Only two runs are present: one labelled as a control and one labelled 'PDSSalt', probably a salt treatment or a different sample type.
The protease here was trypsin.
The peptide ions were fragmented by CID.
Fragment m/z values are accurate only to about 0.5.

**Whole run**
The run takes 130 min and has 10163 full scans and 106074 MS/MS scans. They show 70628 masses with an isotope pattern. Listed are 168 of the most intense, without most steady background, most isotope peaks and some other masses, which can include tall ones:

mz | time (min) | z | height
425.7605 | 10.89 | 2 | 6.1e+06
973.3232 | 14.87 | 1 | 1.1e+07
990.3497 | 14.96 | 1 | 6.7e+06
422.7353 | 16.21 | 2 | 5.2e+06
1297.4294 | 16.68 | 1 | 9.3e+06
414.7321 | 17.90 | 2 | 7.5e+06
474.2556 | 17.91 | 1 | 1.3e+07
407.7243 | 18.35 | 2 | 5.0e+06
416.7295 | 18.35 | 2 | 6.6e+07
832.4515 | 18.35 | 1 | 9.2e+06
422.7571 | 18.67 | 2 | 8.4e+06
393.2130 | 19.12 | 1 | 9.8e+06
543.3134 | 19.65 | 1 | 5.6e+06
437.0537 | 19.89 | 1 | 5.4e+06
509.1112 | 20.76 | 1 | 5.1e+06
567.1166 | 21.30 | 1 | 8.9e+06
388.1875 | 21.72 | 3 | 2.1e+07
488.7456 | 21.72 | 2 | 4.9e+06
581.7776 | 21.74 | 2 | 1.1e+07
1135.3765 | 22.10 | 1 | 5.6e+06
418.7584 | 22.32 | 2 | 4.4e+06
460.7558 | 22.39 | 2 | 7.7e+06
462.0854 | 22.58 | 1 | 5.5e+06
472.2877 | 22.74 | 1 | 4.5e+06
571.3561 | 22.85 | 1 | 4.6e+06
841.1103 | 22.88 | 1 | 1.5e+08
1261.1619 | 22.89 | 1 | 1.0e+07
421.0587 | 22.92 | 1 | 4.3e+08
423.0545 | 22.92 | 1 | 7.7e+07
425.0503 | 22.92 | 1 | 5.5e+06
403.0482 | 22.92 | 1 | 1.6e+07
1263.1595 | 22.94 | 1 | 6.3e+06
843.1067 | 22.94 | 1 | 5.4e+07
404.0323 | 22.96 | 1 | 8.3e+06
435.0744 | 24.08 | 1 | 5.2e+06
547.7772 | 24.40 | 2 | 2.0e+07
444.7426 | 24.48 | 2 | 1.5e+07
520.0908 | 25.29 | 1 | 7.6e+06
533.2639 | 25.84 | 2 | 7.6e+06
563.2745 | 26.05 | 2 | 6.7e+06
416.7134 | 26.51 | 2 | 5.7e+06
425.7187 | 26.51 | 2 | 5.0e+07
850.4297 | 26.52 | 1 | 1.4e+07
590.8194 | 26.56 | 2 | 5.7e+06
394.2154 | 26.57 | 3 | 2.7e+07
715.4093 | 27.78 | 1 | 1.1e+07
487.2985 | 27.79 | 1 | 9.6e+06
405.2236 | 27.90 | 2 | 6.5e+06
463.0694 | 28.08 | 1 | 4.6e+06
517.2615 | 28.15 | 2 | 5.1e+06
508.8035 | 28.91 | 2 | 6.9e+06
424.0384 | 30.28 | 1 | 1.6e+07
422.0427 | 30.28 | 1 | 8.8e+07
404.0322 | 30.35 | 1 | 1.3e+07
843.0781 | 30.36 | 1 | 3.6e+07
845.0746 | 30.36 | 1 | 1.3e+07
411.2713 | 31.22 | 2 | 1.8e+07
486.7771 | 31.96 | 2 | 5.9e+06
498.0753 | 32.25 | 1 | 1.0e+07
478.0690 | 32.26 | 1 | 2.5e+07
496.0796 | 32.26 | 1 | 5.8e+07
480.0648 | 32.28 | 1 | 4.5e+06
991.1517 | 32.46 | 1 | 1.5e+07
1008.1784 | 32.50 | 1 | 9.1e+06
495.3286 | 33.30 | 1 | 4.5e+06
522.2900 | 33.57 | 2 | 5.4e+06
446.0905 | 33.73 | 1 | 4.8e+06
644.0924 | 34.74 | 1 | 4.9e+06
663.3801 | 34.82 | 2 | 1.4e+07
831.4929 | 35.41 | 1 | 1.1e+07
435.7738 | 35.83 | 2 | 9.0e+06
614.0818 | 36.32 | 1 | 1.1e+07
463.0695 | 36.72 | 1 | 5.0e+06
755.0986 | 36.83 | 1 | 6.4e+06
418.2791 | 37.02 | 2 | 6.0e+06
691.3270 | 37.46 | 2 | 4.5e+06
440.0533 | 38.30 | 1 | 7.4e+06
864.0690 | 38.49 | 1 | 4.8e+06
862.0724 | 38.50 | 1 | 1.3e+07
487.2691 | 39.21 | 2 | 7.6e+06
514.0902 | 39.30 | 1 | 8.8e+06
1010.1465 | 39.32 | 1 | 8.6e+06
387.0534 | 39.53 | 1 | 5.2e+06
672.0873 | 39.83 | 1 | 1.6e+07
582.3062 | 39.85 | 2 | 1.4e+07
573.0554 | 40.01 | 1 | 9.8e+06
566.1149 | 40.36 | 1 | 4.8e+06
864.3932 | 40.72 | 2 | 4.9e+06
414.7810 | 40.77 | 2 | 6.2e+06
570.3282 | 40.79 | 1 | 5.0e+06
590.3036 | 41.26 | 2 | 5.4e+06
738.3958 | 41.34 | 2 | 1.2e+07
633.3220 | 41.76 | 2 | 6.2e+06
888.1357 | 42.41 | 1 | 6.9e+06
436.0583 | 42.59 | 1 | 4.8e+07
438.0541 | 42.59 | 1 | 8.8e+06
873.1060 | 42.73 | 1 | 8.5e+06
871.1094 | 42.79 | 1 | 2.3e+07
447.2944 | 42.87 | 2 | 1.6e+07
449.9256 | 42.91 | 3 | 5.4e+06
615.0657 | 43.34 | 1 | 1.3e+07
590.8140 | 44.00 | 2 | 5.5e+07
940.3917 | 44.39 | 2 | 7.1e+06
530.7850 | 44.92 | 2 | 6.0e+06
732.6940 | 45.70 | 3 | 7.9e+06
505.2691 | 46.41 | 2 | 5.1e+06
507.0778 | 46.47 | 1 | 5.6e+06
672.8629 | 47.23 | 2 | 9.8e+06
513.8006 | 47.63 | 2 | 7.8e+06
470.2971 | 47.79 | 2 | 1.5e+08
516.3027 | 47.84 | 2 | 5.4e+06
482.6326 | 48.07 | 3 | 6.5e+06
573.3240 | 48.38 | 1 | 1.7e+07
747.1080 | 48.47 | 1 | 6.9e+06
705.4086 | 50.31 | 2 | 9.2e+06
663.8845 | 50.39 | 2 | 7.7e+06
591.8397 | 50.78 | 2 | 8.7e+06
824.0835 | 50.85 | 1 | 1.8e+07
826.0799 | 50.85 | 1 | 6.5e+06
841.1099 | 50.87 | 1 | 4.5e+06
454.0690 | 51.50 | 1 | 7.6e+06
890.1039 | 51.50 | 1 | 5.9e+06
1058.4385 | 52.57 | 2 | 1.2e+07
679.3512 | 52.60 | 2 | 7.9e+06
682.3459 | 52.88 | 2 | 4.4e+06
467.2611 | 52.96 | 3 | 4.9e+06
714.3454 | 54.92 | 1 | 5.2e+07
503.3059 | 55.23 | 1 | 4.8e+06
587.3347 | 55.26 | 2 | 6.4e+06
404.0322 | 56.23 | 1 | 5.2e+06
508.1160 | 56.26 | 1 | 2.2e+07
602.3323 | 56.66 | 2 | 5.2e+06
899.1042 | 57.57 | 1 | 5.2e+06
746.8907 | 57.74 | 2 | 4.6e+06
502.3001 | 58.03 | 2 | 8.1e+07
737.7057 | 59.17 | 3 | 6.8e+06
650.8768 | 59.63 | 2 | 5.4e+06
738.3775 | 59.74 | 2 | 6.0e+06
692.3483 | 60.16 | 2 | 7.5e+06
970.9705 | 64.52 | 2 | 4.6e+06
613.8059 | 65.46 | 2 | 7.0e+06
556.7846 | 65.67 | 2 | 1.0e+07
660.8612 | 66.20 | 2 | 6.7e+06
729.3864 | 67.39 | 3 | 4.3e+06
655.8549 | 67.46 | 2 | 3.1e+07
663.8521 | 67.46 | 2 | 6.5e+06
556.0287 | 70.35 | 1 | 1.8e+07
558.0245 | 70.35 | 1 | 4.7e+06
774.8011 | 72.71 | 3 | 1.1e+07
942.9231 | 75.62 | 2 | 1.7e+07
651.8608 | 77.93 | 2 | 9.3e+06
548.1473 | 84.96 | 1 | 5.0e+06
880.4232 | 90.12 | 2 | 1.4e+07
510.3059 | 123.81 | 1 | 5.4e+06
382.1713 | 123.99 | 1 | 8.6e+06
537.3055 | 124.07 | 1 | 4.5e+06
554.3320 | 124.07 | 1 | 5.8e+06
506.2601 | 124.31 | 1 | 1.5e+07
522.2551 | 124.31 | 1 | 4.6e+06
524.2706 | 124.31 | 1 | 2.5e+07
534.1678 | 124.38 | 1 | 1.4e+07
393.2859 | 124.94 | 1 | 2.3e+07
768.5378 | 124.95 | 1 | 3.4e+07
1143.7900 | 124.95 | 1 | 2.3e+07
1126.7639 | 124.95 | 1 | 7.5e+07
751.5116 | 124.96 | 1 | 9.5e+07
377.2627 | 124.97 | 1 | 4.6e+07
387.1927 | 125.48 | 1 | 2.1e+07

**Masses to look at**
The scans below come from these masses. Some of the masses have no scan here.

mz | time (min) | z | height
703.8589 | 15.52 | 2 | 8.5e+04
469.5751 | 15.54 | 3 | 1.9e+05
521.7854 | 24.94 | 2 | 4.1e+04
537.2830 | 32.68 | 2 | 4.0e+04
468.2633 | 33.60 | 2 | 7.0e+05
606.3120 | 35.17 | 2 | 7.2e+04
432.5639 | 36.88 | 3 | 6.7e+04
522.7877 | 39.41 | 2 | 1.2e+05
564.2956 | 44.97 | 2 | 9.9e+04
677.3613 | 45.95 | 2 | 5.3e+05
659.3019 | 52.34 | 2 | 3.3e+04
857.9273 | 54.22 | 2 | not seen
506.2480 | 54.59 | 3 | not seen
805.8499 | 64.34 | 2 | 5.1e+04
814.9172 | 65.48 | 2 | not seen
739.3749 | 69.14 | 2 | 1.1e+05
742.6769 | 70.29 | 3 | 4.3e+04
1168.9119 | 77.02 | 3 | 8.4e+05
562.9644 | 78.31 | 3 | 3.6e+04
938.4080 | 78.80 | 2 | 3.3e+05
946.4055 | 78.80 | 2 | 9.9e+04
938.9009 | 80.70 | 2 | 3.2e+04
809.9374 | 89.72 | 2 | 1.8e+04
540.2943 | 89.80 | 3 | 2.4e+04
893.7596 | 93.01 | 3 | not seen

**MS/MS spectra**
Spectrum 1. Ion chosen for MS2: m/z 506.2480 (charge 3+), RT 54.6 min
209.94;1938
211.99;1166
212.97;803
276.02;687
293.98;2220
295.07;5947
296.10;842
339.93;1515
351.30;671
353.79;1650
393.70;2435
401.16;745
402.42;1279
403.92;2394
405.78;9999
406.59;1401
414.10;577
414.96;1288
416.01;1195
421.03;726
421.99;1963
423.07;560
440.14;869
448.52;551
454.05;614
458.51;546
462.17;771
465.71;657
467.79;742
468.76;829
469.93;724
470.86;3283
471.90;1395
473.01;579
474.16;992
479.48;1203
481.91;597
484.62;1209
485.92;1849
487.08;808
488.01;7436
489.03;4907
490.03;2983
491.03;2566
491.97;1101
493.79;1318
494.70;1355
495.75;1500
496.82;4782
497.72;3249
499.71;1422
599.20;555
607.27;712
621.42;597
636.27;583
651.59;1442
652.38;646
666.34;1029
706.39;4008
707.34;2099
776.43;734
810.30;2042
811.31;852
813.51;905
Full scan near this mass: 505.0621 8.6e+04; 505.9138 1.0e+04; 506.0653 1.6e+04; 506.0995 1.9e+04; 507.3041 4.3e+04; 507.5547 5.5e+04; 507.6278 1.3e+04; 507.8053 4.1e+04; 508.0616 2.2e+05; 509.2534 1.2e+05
Proposed sequence: no reliable match

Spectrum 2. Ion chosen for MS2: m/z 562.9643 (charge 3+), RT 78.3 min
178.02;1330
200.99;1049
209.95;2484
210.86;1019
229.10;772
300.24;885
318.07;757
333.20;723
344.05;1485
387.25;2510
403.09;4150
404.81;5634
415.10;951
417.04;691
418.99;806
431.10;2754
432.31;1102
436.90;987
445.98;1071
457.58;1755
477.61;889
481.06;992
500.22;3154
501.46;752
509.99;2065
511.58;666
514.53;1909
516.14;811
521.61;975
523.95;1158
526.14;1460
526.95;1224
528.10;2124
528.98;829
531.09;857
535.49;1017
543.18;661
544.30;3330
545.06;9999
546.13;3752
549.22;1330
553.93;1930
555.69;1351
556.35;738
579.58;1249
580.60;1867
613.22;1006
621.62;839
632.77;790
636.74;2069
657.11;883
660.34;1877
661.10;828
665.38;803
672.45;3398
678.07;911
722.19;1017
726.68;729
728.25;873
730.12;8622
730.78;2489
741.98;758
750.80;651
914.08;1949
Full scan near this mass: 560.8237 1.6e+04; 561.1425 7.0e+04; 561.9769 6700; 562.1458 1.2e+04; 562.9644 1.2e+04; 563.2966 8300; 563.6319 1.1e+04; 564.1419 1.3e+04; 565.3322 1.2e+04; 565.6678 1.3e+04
Proposed sequence: DLDALEKELDVLDAK
Assignment confidence: 99%
Fragment assignments: 200.99 = a2 or y2-NH3, 229.10 = b2, 333.20 = y3, 344.05 = b3, 387.25 = y7 2+ or y10 3+, 415.10 = b4, 445.98 = y4, 457.58 = b8 2+, 516.14 = y9 2+, 528.10 = b5, 528.98 = b5 isotope, 545.06 = y5, 546.13 = y5 isotope, 636.74 = y11 2+, 657.11 = b6, 660.34 = y6, 672.45 = y12 2+, 678.07 = b12 2+, 730.12 = y13 2+

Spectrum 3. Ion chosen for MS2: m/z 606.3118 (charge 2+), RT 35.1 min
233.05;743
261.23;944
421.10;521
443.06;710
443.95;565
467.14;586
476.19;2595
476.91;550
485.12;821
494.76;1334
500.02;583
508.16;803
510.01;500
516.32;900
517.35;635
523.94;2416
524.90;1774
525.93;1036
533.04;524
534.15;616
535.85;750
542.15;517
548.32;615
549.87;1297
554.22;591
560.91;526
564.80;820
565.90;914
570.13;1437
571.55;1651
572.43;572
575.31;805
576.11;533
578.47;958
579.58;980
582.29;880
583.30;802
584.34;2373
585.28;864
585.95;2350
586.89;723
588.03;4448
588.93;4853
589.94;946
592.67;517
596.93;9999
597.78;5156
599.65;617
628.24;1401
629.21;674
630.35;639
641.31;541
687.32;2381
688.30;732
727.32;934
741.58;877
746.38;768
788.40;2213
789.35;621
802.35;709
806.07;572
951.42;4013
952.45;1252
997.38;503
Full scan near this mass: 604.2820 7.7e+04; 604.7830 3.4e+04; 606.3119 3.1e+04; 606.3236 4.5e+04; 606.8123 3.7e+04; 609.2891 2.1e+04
Proposed sequence: IFYTGNGNVAR
Assignment confidence: 99%
Fragment assignments: 233.05 = a2, 261.23 = b2, 476.19 = y9 2+, 516.32 = y5, 549.87 = y10 2+, 554.22 = a5, 582.29 = b5, 596.93 = parent-H2O 2+, 687.32 = y7, 688.30 = y7 isotope, 788.40 = y8, 789.35 = y8 isotope, 951.42 = y9, 952.45 = y9 isotope

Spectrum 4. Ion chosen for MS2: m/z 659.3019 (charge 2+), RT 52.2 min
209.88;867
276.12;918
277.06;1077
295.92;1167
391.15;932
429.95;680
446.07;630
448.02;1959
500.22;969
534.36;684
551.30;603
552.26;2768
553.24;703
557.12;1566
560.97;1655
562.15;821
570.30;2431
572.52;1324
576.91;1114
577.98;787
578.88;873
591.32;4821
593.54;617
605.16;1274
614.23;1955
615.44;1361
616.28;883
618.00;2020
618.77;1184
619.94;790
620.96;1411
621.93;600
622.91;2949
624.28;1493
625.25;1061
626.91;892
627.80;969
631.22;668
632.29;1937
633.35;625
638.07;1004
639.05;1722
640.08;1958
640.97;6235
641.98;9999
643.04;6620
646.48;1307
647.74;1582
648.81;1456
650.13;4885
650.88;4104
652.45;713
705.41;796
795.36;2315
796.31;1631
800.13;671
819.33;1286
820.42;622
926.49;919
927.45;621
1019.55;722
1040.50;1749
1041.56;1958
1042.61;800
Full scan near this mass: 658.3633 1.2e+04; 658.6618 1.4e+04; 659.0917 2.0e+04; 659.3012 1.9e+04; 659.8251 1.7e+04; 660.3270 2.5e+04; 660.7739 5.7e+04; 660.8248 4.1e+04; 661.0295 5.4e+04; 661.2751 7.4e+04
Proposed sequence: FENMYDQLTR at M+1
Assignment confidence: 99%
Fragment assignments: 276.12 = y2, 277.06 = b2, 391.15 = b3, 500.22 = y4-NH3, 632.29 = y5, 633.35 = y5 isotope, 650.13 = parent-H2O 2+, 795.36 = y6, 800.13 = b6, 926.49 = y7, 927.45 = y7 isotope, 1040.50 = y8, 1041.56 = b8, 1042.61 = b8 isotope

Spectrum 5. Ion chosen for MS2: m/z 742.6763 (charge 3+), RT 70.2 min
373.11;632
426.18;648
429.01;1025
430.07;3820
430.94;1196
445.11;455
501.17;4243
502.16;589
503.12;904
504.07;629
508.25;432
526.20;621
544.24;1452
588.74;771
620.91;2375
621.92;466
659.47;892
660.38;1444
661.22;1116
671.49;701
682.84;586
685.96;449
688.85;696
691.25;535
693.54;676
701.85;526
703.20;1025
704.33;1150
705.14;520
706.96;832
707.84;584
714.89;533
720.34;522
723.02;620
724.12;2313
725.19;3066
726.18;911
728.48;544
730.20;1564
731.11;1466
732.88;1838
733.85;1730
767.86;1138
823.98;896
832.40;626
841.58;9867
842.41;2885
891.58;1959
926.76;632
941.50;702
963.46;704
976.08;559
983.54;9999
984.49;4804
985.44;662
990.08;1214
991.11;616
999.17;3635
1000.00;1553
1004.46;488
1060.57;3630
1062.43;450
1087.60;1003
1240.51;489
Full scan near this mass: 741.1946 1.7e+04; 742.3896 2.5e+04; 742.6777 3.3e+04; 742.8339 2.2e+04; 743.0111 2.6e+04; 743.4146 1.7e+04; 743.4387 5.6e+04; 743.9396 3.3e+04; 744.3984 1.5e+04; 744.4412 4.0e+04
Proposed sequence: DLDTVFENDFHNPTFSAGAK at M+1
Assignment confidence: 99%
Fragment assignments: 445.11 = b4, 526.20 = b5-H2O, 544.24 = b5, 691.25 = b6, 703.20 = y13 2+, 704.33 = y19 3+, 724.12 = b12 2+, 767.86 = y14 2+, 841.58 = y15 2+, 941.50 = y17 2+, 976.08 = b17 2+, 990.08 = y18-H2O 2+, 999.17 = y18 2+, 1004.46 = b18 2+

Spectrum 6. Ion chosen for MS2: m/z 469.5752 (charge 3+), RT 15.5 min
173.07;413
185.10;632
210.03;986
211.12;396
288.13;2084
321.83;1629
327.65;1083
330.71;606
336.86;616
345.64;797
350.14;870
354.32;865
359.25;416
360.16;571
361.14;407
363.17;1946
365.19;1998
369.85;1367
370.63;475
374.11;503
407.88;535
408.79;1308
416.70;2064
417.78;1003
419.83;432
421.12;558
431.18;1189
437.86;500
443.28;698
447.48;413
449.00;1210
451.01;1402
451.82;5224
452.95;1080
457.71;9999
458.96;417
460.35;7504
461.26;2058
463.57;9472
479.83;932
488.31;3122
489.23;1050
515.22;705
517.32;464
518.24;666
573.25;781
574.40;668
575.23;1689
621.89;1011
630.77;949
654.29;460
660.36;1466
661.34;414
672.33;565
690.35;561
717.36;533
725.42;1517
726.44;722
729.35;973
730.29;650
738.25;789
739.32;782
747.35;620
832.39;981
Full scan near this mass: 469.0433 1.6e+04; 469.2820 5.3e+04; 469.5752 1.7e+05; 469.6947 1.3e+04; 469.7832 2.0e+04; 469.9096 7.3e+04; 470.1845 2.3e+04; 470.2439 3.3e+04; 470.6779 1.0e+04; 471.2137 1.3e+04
Proposed sequence: KLTETSGDSGANVK
Assignment confidence: 99%
Fragment assignments: 288.13 = y6 2+, 345.64 = y7 2+, 359.25 = b7 2+, 360.16 = y3, 374.11 = y8 2+, 416.70 = b8 2+, 431.18 = y4, 460.35 = b9 2+, 463.57 = parent-H2O 3+, 479.83 = b10-H2O 2+, 488.31 = y5, 489.23 = y5 isotope, 573.25 = b5, 575.23 = y6, 621.89 = b13-H2O 2+, 630.77 = b13 2+ or y13-H2O 2+, 660.36 = b6, 661.34 = b6 isotope, 690.35 = y7, 717.36 = b7, 747.35 = y8, 832.39 = b8

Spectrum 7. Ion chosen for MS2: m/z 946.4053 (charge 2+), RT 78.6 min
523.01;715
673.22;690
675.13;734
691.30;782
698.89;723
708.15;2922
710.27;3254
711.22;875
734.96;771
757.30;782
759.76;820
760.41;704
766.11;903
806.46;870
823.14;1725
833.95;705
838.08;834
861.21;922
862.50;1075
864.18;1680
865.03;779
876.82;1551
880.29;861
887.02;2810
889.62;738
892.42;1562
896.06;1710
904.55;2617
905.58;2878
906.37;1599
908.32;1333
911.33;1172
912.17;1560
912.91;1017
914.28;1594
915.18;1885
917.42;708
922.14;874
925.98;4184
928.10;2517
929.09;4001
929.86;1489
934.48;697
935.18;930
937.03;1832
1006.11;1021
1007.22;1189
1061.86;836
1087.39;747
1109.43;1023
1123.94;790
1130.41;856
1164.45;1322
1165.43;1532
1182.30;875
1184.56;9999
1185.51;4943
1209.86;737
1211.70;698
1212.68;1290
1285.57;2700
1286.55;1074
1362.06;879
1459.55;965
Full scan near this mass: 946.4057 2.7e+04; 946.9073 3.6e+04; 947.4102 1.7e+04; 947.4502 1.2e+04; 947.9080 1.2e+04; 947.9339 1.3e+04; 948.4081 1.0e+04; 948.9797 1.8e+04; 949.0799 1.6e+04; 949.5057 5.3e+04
Proposed sequence: DFDNDTPYTIM(ox)FGPDK
Assignment confidence: 90%
Fragment assignments: 691.30 = b6-NH3, 708.15 = b6, 710.27 = y6, 711.22 = y6 isotope, 1087.39 = y9, 1164.45 = b10-H2O, 1165.43 = b10-NH3, 1184.56 = y10, 1185.51 = y10 isotope, 1285.57 = y11, 1286.55 = y11 isotope, 1459.55 = b12-NH3

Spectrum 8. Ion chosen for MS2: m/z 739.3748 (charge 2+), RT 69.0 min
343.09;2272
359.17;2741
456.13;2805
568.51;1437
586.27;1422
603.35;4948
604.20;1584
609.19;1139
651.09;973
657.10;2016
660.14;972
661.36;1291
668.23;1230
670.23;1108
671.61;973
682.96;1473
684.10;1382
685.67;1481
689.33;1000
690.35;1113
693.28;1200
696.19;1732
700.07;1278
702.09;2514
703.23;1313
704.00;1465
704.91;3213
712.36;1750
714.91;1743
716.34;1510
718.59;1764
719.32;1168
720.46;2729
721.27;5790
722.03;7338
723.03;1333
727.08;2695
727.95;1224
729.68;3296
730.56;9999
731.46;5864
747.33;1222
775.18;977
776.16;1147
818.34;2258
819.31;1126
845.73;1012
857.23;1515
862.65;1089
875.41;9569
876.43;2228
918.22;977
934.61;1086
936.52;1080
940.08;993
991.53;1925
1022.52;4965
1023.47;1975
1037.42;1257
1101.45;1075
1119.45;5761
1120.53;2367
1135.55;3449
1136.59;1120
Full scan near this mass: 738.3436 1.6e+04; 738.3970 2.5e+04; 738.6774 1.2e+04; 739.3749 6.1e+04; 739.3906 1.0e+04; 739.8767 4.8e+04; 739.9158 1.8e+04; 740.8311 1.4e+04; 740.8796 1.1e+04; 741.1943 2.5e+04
Proposed sequence: DNILFGSPFQPSR
Assignment confidence: 99%
Fragment assignments: 343.09 = b3, 359.17 = y3, 456.13 = b4, 568.51 = y10 2+, 586.27 = b5-NH3, 603.35 = b5, 604.20 = b5 isotope, 730.56 = parent-H2O 2+, 747.33 = b7, 818.34 = y7, 819.31 = y7 isotope, 875.41 = y8, 876.43 = y8 isotope, 991.53 = b9, 1022.52 = y9, 1023.47 = y9 isotope, 1101.45 = b10-H2O, 1119.45 = b10, 1120.53 = b10 isotope, 1135.55 = y10, 1136.59 = y10 isotope

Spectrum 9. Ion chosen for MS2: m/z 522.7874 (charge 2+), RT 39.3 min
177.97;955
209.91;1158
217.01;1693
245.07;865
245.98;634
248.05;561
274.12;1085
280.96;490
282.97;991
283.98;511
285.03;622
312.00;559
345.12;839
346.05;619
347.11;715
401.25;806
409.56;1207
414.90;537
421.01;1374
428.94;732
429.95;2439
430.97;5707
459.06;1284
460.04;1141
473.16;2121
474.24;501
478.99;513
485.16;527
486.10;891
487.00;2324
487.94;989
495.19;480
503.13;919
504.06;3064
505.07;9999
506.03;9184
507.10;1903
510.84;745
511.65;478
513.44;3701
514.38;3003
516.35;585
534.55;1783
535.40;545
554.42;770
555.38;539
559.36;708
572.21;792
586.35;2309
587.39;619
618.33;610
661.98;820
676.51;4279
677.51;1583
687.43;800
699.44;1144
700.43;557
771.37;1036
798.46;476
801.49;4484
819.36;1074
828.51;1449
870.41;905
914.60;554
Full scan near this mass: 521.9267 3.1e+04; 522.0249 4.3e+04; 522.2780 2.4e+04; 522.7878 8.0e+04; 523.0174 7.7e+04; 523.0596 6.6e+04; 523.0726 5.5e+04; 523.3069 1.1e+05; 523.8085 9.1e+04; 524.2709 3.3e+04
Proposed sequence: SEEILQAVR
Assignment confidence: 99%
Fragment assignments: 217.01 = b2, 274.12 = y2, 345.12 = y3, 346.05 = b3, 459.06 = b4, 473.16 = y4, 474.24 = y4 isotope, 513.44 = parent-H2O 2+, 572.21 = b5, 586.35 = y5, 587.39 = y5 isotope, 699.44 = y6, 771.37 = b7, 828.51 = y7, 870.41 = b8

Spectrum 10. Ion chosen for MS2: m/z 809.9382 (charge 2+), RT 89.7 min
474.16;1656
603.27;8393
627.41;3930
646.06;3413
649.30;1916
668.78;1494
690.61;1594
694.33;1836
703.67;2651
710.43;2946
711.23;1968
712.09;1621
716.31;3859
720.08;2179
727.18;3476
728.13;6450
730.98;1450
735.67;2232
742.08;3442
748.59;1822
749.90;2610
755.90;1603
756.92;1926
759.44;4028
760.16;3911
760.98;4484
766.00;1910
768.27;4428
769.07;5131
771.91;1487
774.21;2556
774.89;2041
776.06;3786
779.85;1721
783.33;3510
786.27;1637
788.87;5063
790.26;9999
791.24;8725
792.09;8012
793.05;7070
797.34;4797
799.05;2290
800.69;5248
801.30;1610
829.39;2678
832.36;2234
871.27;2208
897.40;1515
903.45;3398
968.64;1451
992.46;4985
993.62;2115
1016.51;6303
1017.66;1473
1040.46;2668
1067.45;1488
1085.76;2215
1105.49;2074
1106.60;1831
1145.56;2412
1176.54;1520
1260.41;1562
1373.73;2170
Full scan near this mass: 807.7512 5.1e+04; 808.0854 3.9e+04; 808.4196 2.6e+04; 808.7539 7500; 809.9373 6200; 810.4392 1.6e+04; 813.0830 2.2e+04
Proposed sequence: VVEDAIYLLEDLAR
Assignment confidence: 99%
Fragment assignments: 474.16 = y4, 603.27 = y5, 627.41 = b6, 716.31 = y6, 790.26 = b7, 800.69 = parent-H2O 2+, 829.39 = y7, 903.45 = b8, 992.46 = y8, 993.62 = y8 isotope, 1016.51 = b9, 1017.66 = b9 isotope, 1105.49 = y9, 1106.60 = y9 isotope, 1145.56 = b10, 1176.54 = y10, 1373.73 = b12

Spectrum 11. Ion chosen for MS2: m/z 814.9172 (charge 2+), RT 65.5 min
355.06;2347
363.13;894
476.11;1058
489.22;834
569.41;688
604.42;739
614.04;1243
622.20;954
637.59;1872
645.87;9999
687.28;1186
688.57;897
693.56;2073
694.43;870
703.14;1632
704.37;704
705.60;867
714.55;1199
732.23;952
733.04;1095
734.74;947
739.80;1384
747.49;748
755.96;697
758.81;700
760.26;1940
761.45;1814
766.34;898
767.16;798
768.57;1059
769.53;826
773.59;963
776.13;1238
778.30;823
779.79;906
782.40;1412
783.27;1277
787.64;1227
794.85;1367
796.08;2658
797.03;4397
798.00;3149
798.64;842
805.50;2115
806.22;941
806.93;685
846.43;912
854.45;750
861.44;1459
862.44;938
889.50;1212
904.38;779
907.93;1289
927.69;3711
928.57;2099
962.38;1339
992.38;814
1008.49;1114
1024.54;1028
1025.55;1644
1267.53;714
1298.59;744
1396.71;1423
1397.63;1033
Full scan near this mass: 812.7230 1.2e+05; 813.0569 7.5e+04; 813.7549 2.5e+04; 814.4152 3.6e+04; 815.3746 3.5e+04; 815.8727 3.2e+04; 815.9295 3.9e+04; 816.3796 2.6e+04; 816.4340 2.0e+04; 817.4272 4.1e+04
Proposed sequence: SLQQFYTGGPFAVGR at M+1
Assignment confidence: 99%
Fragment assignments: 604.42 = b5, 645.87 = y6, 703.14 = y7, 714.55 = y13 2+, 760.26 = y8, 805.50 = parent-H2O 2+, 861.44 = y9, 862.44 = y9 isotope, 1024.54 = y10, 1396.71 = b13, 1397.63 = b13 isotope

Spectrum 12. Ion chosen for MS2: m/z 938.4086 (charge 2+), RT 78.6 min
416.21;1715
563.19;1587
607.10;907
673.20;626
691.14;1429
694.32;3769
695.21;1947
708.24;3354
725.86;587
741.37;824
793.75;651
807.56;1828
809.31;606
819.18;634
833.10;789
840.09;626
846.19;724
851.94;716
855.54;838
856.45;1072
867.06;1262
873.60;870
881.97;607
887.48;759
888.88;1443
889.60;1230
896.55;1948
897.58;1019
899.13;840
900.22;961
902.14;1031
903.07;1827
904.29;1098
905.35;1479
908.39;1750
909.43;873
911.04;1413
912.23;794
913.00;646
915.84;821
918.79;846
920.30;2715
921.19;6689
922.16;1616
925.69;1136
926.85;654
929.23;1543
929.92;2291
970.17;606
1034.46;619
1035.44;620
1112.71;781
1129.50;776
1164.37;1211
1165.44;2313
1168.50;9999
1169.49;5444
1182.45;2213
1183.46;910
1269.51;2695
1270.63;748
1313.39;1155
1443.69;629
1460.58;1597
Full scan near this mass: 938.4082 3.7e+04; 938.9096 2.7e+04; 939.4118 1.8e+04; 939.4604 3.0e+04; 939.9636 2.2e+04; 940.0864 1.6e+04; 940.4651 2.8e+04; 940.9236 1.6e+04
Relative to scan 7, this peptide measures about 15.99 Da lighter. Recurring here: scan 7's b6. Moved by the same mass: that scan's y6 to 694.32, y10 to 1168.50, y11 to 1269.51.
Proposed sequence: DFDNDTPYTIMFGPDK
Assignment confidence: 90%
Fragment assignments: 416.21 = y4, 563.19 = y5, 607.10 = b5, 691.14 = b6-NH3, 694.32 = y6, 695.21 = y6 isotope, 708.24 = b6, 807.56 = y14 2+ or y7, 908.39 = y8, 909.43 = y8 isotope, 929.23 = parent-H2O 2+, 1164.37 = b10-H2O, 1165.44 = b10-NH3, 1168.50 = y10, 1169.49 = y10 isotope, 1182.45 = b10, 1183.46 = b10 isotope, 1269.51 = y11, 1270.63 = y11 isotope, 1313.39 = b11, 1443.69 = b12-NH3, 1460.58 = b12

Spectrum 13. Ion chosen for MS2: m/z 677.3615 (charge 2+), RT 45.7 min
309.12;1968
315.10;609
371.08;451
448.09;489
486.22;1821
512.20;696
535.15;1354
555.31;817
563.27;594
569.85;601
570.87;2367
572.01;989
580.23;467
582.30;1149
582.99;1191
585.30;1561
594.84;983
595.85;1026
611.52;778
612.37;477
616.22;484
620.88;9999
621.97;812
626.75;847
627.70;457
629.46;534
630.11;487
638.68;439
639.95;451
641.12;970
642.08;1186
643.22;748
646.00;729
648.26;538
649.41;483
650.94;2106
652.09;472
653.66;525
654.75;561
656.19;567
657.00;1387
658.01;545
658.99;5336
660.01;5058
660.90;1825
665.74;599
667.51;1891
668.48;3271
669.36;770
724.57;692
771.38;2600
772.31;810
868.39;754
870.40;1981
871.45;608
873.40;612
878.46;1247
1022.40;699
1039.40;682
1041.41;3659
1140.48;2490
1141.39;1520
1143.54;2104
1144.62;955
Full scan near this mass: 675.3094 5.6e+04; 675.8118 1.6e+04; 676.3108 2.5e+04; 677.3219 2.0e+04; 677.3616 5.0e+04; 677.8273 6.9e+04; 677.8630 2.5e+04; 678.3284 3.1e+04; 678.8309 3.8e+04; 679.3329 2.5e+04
Proposed sequence: IPSGEVWVGNPAK
Assignment confidence: 99%
Fragment assignments: 315.10 = y3, 486.22 = y5, 555.31 = a6, 585.30 = y6, 620.88 = y12 2+, 668.48 = parent-H2O 2+, 771.38 = y7, 772.31 = y7 isotope, 868.39 = b8, 870.40 = y8, 871.45 = y8 isotope, 1022.40 = b10-NH3, 1143.54 = y11, 1144.62 = y11 isotope

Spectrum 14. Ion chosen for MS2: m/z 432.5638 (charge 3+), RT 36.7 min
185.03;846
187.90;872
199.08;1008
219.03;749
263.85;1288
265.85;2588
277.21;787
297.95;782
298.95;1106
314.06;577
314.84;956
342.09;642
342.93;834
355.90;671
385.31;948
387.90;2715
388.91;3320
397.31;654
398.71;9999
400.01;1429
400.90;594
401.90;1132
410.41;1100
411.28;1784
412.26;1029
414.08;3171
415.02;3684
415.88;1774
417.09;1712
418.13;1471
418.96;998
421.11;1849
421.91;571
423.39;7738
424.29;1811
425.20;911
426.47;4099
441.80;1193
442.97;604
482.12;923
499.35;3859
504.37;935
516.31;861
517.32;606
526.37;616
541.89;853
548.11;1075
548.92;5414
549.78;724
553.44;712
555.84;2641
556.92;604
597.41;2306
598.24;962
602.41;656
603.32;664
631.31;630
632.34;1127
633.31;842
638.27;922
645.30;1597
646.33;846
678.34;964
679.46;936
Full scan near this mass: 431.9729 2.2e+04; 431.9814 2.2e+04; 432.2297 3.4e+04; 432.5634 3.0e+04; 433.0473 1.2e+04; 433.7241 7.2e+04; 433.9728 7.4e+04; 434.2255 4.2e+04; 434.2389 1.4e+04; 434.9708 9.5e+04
Proposed sequence: TPVDLSEAAHVR at M+1
Assignment confidence: 99%
Fragment assignments: 199.08 = b2, 277.21 = y5 2+, 385.31 = y7 2+, 411.28 = y3, 426.47 = parent-H2O 3+, 441.80 = y8 2+, 482.12 = y4, 499.35 = y9 2+, 526.37 = b5, 548.92 = y10 2+, 553.44 = y5, 597.41 = y11 2+

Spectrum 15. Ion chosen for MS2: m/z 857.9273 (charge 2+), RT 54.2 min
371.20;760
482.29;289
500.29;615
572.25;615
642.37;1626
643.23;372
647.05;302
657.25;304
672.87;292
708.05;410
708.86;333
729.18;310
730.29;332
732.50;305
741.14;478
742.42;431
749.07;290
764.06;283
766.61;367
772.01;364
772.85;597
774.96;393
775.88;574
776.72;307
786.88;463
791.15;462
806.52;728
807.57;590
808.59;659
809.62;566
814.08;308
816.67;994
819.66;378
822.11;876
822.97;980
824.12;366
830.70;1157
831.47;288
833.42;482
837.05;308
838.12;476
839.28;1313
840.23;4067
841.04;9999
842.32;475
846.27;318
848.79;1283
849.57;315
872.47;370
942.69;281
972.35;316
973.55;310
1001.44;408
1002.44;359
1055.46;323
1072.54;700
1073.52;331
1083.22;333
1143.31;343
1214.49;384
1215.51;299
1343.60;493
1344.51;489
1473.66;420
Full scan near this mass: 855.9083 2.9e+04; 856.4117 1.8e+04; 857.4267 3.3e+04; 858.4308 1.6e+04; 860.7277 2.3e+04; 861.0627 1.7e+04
Proposed sequence: LQQDDIEMVAAEPVR at M+1
Assignment confidence: 99%
Fragment assignments: 371.20 = y3, 482.29 = y4-H2O, 500.29 = y4, 572.25 = a5, 642.37 = y6, 643.23 = y6 isotope, 842.32 = b7, 872.47 = y8, 1001.44 = y9, 1055.46 = b9-NH3, 1072.54 = b9, 1073.52 = b9 isotope, 1214.49 = b11, 1215.51 = b11 isotope, 1343.60 = b12, 1344.51 = b12 isotope

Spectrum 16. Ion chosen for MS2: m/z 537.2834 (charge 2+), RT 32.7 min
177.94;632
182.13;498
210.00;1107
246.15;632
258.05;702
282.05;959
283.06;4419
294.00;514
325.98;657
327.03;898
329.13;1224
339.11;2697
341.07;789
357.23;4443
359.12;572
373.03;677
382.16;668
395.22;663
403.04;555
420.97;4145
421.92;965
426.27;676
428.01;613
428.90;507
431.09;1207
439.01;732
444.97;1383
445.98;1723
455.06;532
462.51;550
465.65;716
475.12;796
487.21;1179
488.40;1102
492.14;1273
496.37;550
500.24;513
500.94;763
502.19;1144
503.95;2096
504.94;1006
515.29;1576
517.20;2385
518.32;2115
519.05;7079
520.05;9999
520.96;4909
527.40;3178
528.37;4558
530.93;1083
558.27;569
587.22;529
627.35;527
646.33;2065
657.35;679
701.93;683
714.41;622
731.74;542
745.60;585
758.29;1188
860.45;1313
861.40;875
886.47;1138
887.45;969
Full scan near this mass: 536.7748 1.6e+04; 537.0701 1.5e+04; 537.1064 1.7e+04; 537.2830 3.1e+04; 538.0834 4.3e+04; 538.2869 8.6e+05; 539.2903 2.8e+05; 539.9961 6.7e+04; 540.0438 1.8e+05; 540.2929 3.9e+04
Proposed sequence: VNDVEASLAR
Assignment confidence: 99%
Fragment assignments: 246.15 = y2, 329.13 = b3, 359.12 = y3, 500.24 = y5-NH3, 517.20 = y5, 528.37 = parent-H2O 2+, 646.33 = y6, 860.45 = y8, 861.40 = y8 isotope

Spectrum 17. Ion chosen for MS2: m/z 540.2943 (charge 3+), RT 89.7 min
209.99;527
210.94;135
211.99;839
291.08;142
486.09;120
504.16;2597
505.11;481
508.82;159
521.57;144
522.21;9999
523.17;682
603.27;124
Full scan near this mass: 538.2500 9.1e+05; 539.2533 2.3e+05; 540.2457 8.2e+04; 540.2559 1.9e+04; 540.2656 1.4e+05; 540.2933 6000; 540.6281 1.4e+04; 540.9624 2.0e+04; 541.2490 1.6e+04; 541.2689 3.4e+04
Proposed sequence: VVEDAIYLLEDLAR
Assignment confidence: 60%
Fragment assignments: nothing assigned

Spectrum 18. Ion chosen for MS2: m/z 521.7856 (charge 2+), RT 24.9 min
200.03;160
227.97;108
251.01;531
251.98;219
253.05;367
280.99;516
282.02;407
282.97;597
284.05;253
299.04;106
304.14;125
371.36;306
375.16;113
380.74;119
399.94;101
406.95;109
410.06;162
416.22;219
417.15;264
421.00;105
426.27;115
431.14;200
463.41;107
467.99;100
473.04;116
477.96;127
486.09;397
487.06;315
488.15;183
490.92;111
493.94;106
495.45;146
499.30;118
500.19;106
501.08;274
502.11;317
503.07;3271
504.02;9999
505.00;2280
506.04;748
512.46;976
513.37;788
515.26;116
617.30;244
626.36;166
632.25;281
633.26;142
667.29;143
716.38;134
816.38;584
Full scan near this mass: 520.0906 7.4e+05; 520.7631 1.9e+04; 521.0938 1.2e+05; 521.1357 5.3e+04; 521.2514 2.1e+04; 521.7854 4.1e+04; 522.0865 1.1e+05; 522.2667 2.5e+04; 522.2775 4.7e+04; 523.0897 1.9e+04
Proposed sequence: ALAAVEAGQGR
Assignment confidence: 80%
Fragment assignments: 417.15 = y4, 512.46 = parent-H2O 2+, 617.30 = y6

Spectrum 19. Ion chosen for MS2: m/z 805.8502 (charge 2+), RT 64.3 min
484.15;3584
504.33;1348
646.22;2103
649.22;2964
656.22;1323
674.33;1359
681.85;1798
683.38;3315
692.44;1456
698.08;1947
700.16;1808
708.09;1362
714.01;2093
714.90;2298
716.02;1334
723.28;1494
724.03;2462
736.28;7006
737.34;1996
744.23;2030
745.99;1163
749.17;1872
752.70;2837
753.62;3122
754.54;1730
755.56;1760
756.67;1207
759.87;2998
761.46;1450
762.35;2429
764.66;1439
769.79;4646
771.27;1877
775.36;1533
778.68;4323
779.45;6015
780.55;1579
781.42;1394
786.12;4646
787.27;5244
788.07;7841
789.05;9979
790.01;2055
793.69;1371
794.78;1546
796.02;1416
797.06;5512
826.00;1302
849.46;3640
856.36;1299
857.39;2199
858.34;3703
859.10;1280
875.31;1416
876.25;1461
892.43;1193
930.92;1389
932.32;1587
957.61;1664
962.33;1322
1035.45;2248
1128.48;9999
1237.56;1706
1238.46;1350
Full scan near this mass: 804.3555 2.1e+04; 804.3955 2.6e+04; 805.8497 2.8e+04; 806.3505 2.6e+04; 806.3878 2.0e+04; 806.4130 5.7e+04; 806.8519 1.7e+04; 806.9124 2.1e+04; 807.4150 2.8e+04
Proposed sequence: NMQSDWLSC(cam)LDNK
Assignment confidence: 99%
Fragment assignments: 649.22 = y5, 683.38 = y11 2+, 736.28 = y6, 737.34 = y6 isotope, 744.23 = b6-H2O, 762.35 = b6, 797.06 = parent-H2O 2+, 849.46 = y7, 857.39 = b7-H2O, 858.34 = b7-NH3, 875.31 = b7, 962.33 = b8, 1035.45 = y8, 1237.56 = y10, 1238.46 = y10 isotope

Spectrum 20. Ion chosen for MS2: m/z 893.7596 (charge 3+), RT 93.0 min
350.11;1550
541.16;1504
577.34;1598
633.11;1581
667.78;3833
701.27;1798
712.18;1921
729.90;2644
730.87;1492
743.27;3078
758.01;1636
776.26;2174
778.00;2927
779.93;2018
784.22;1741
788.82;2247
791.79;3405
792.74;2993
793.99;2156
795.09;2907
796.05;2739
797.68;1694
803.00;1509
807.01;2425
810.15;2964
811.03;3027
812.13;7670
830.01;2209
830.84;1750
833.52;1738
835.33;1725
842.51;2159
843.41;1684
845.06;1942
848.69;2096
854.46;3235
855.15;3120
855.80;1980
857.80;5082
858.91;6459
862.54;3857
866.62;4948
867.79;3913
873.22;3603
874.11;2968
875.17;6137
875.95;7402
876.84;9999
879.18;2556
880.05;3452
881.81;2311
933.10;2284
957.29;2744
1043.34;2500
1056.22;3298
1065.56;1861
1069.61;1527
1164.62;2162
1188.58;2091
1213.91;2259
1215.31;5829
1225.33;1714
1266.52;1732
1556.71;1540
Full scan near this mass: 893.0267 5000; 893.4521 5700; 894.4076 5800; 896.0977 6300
Proposed sequence: no reliable match

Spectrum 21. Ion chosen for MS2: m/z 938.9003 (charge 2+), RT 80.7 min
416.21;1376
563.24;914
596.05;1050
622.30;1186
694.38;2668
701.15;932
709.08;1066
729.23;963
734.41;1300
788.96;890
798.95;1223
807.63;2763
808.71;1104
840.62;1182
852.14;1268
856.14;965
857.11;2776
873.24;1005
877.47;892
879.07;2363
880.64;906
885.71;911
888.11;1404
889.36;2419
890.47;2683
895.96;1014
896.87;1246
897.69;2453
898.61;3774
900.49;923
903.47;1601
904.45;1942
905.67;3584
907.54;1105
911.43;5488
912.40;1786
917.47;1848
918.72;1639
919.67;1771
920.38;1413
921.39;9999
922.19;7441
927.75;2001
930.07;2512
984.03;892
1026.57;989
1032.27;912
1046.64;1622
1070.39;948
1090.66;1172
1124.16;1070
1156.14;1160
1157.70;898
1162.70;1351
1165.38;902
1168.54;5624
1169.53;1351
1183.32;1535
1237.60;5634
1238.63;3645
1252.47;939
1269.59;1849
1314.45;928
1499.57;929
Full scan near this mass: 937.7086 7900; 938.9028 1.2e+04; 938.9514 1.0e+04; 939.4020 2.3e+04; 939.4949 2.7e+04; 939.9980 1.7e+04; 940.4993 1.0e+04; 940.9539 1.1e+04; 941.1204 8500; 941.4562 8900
Compared with scan 12, the neutral mass is about 0.98 Da heavier. Shared peaks include that scan's y4, y5, y6, y10 and y11.
Proposed sequence: DFDN(deam)DTPYTIMFGPDK
Assignment confidence: 85%
Fragment assignments: 416.21 = y4, 563.24 = y5, 694.38 = y6, 709.08 = b6, 890.47 = y8-H2O, 930.07 = parent-H2O 2+, 1070.39 = b9, 1165.38 = b10-H2O, 1168.54 = y10, 1169.53 = y10 isotope, 1183.32 = b10, 1269.59 = y11, 1314.45 = b11, 1499.57 = y13

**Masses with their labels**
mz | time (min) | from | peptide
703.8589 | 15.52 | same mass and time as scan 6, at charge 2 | KLTETSGDSGANVK
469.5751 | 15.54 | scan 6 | KLTETSGDSGANVK
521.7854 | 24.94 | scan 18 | ALAAVEAGQGR (uncertain)
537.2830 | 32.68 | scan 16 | VNDVEASLAR
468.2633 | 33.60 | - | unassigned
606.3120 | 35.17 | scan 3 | IFYTGNGNVAR
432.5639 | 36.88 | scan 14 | TPVDLSEAAHVR at M+1
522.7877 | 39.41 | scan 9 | SEEILQAVR
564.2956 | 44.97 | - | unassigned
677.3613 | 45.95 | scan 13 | IPSGEVWVGNPAK
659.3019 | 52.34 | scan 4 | FENMYDQLTR at M+1
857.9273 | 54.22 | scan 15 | LQQDDIEMVAAEPVR at M+1
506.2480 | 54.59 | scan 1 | unassigned
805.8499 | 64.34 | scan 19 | NMQSDWLSC(cam)LDNK
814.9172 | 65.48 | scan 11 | SLQQFYTGGPFAVGR at M+1
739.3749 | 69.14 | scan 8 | DNILFGSPFQPSR
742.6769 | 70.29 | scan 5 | DLDTVFENDFHNPTFSAGAK at M+1
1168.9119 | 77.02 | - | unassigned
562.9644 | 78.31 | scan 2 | DLDALEKELDVLDAK
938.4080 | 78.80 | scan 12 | DFDNDTPYTIMFGPDK
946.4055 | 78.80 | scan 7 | DFDNDTPYTIM(ox)FGPDK
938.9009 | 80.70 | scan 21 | DFDN(deam)DTPYTIMFGPDK
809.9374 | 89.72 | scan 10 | VVEDAIYLLEDLAR
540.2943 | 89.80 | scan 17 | VVEDAIYLLEDLAR (uncertain)
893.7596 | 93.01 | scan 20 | unassigned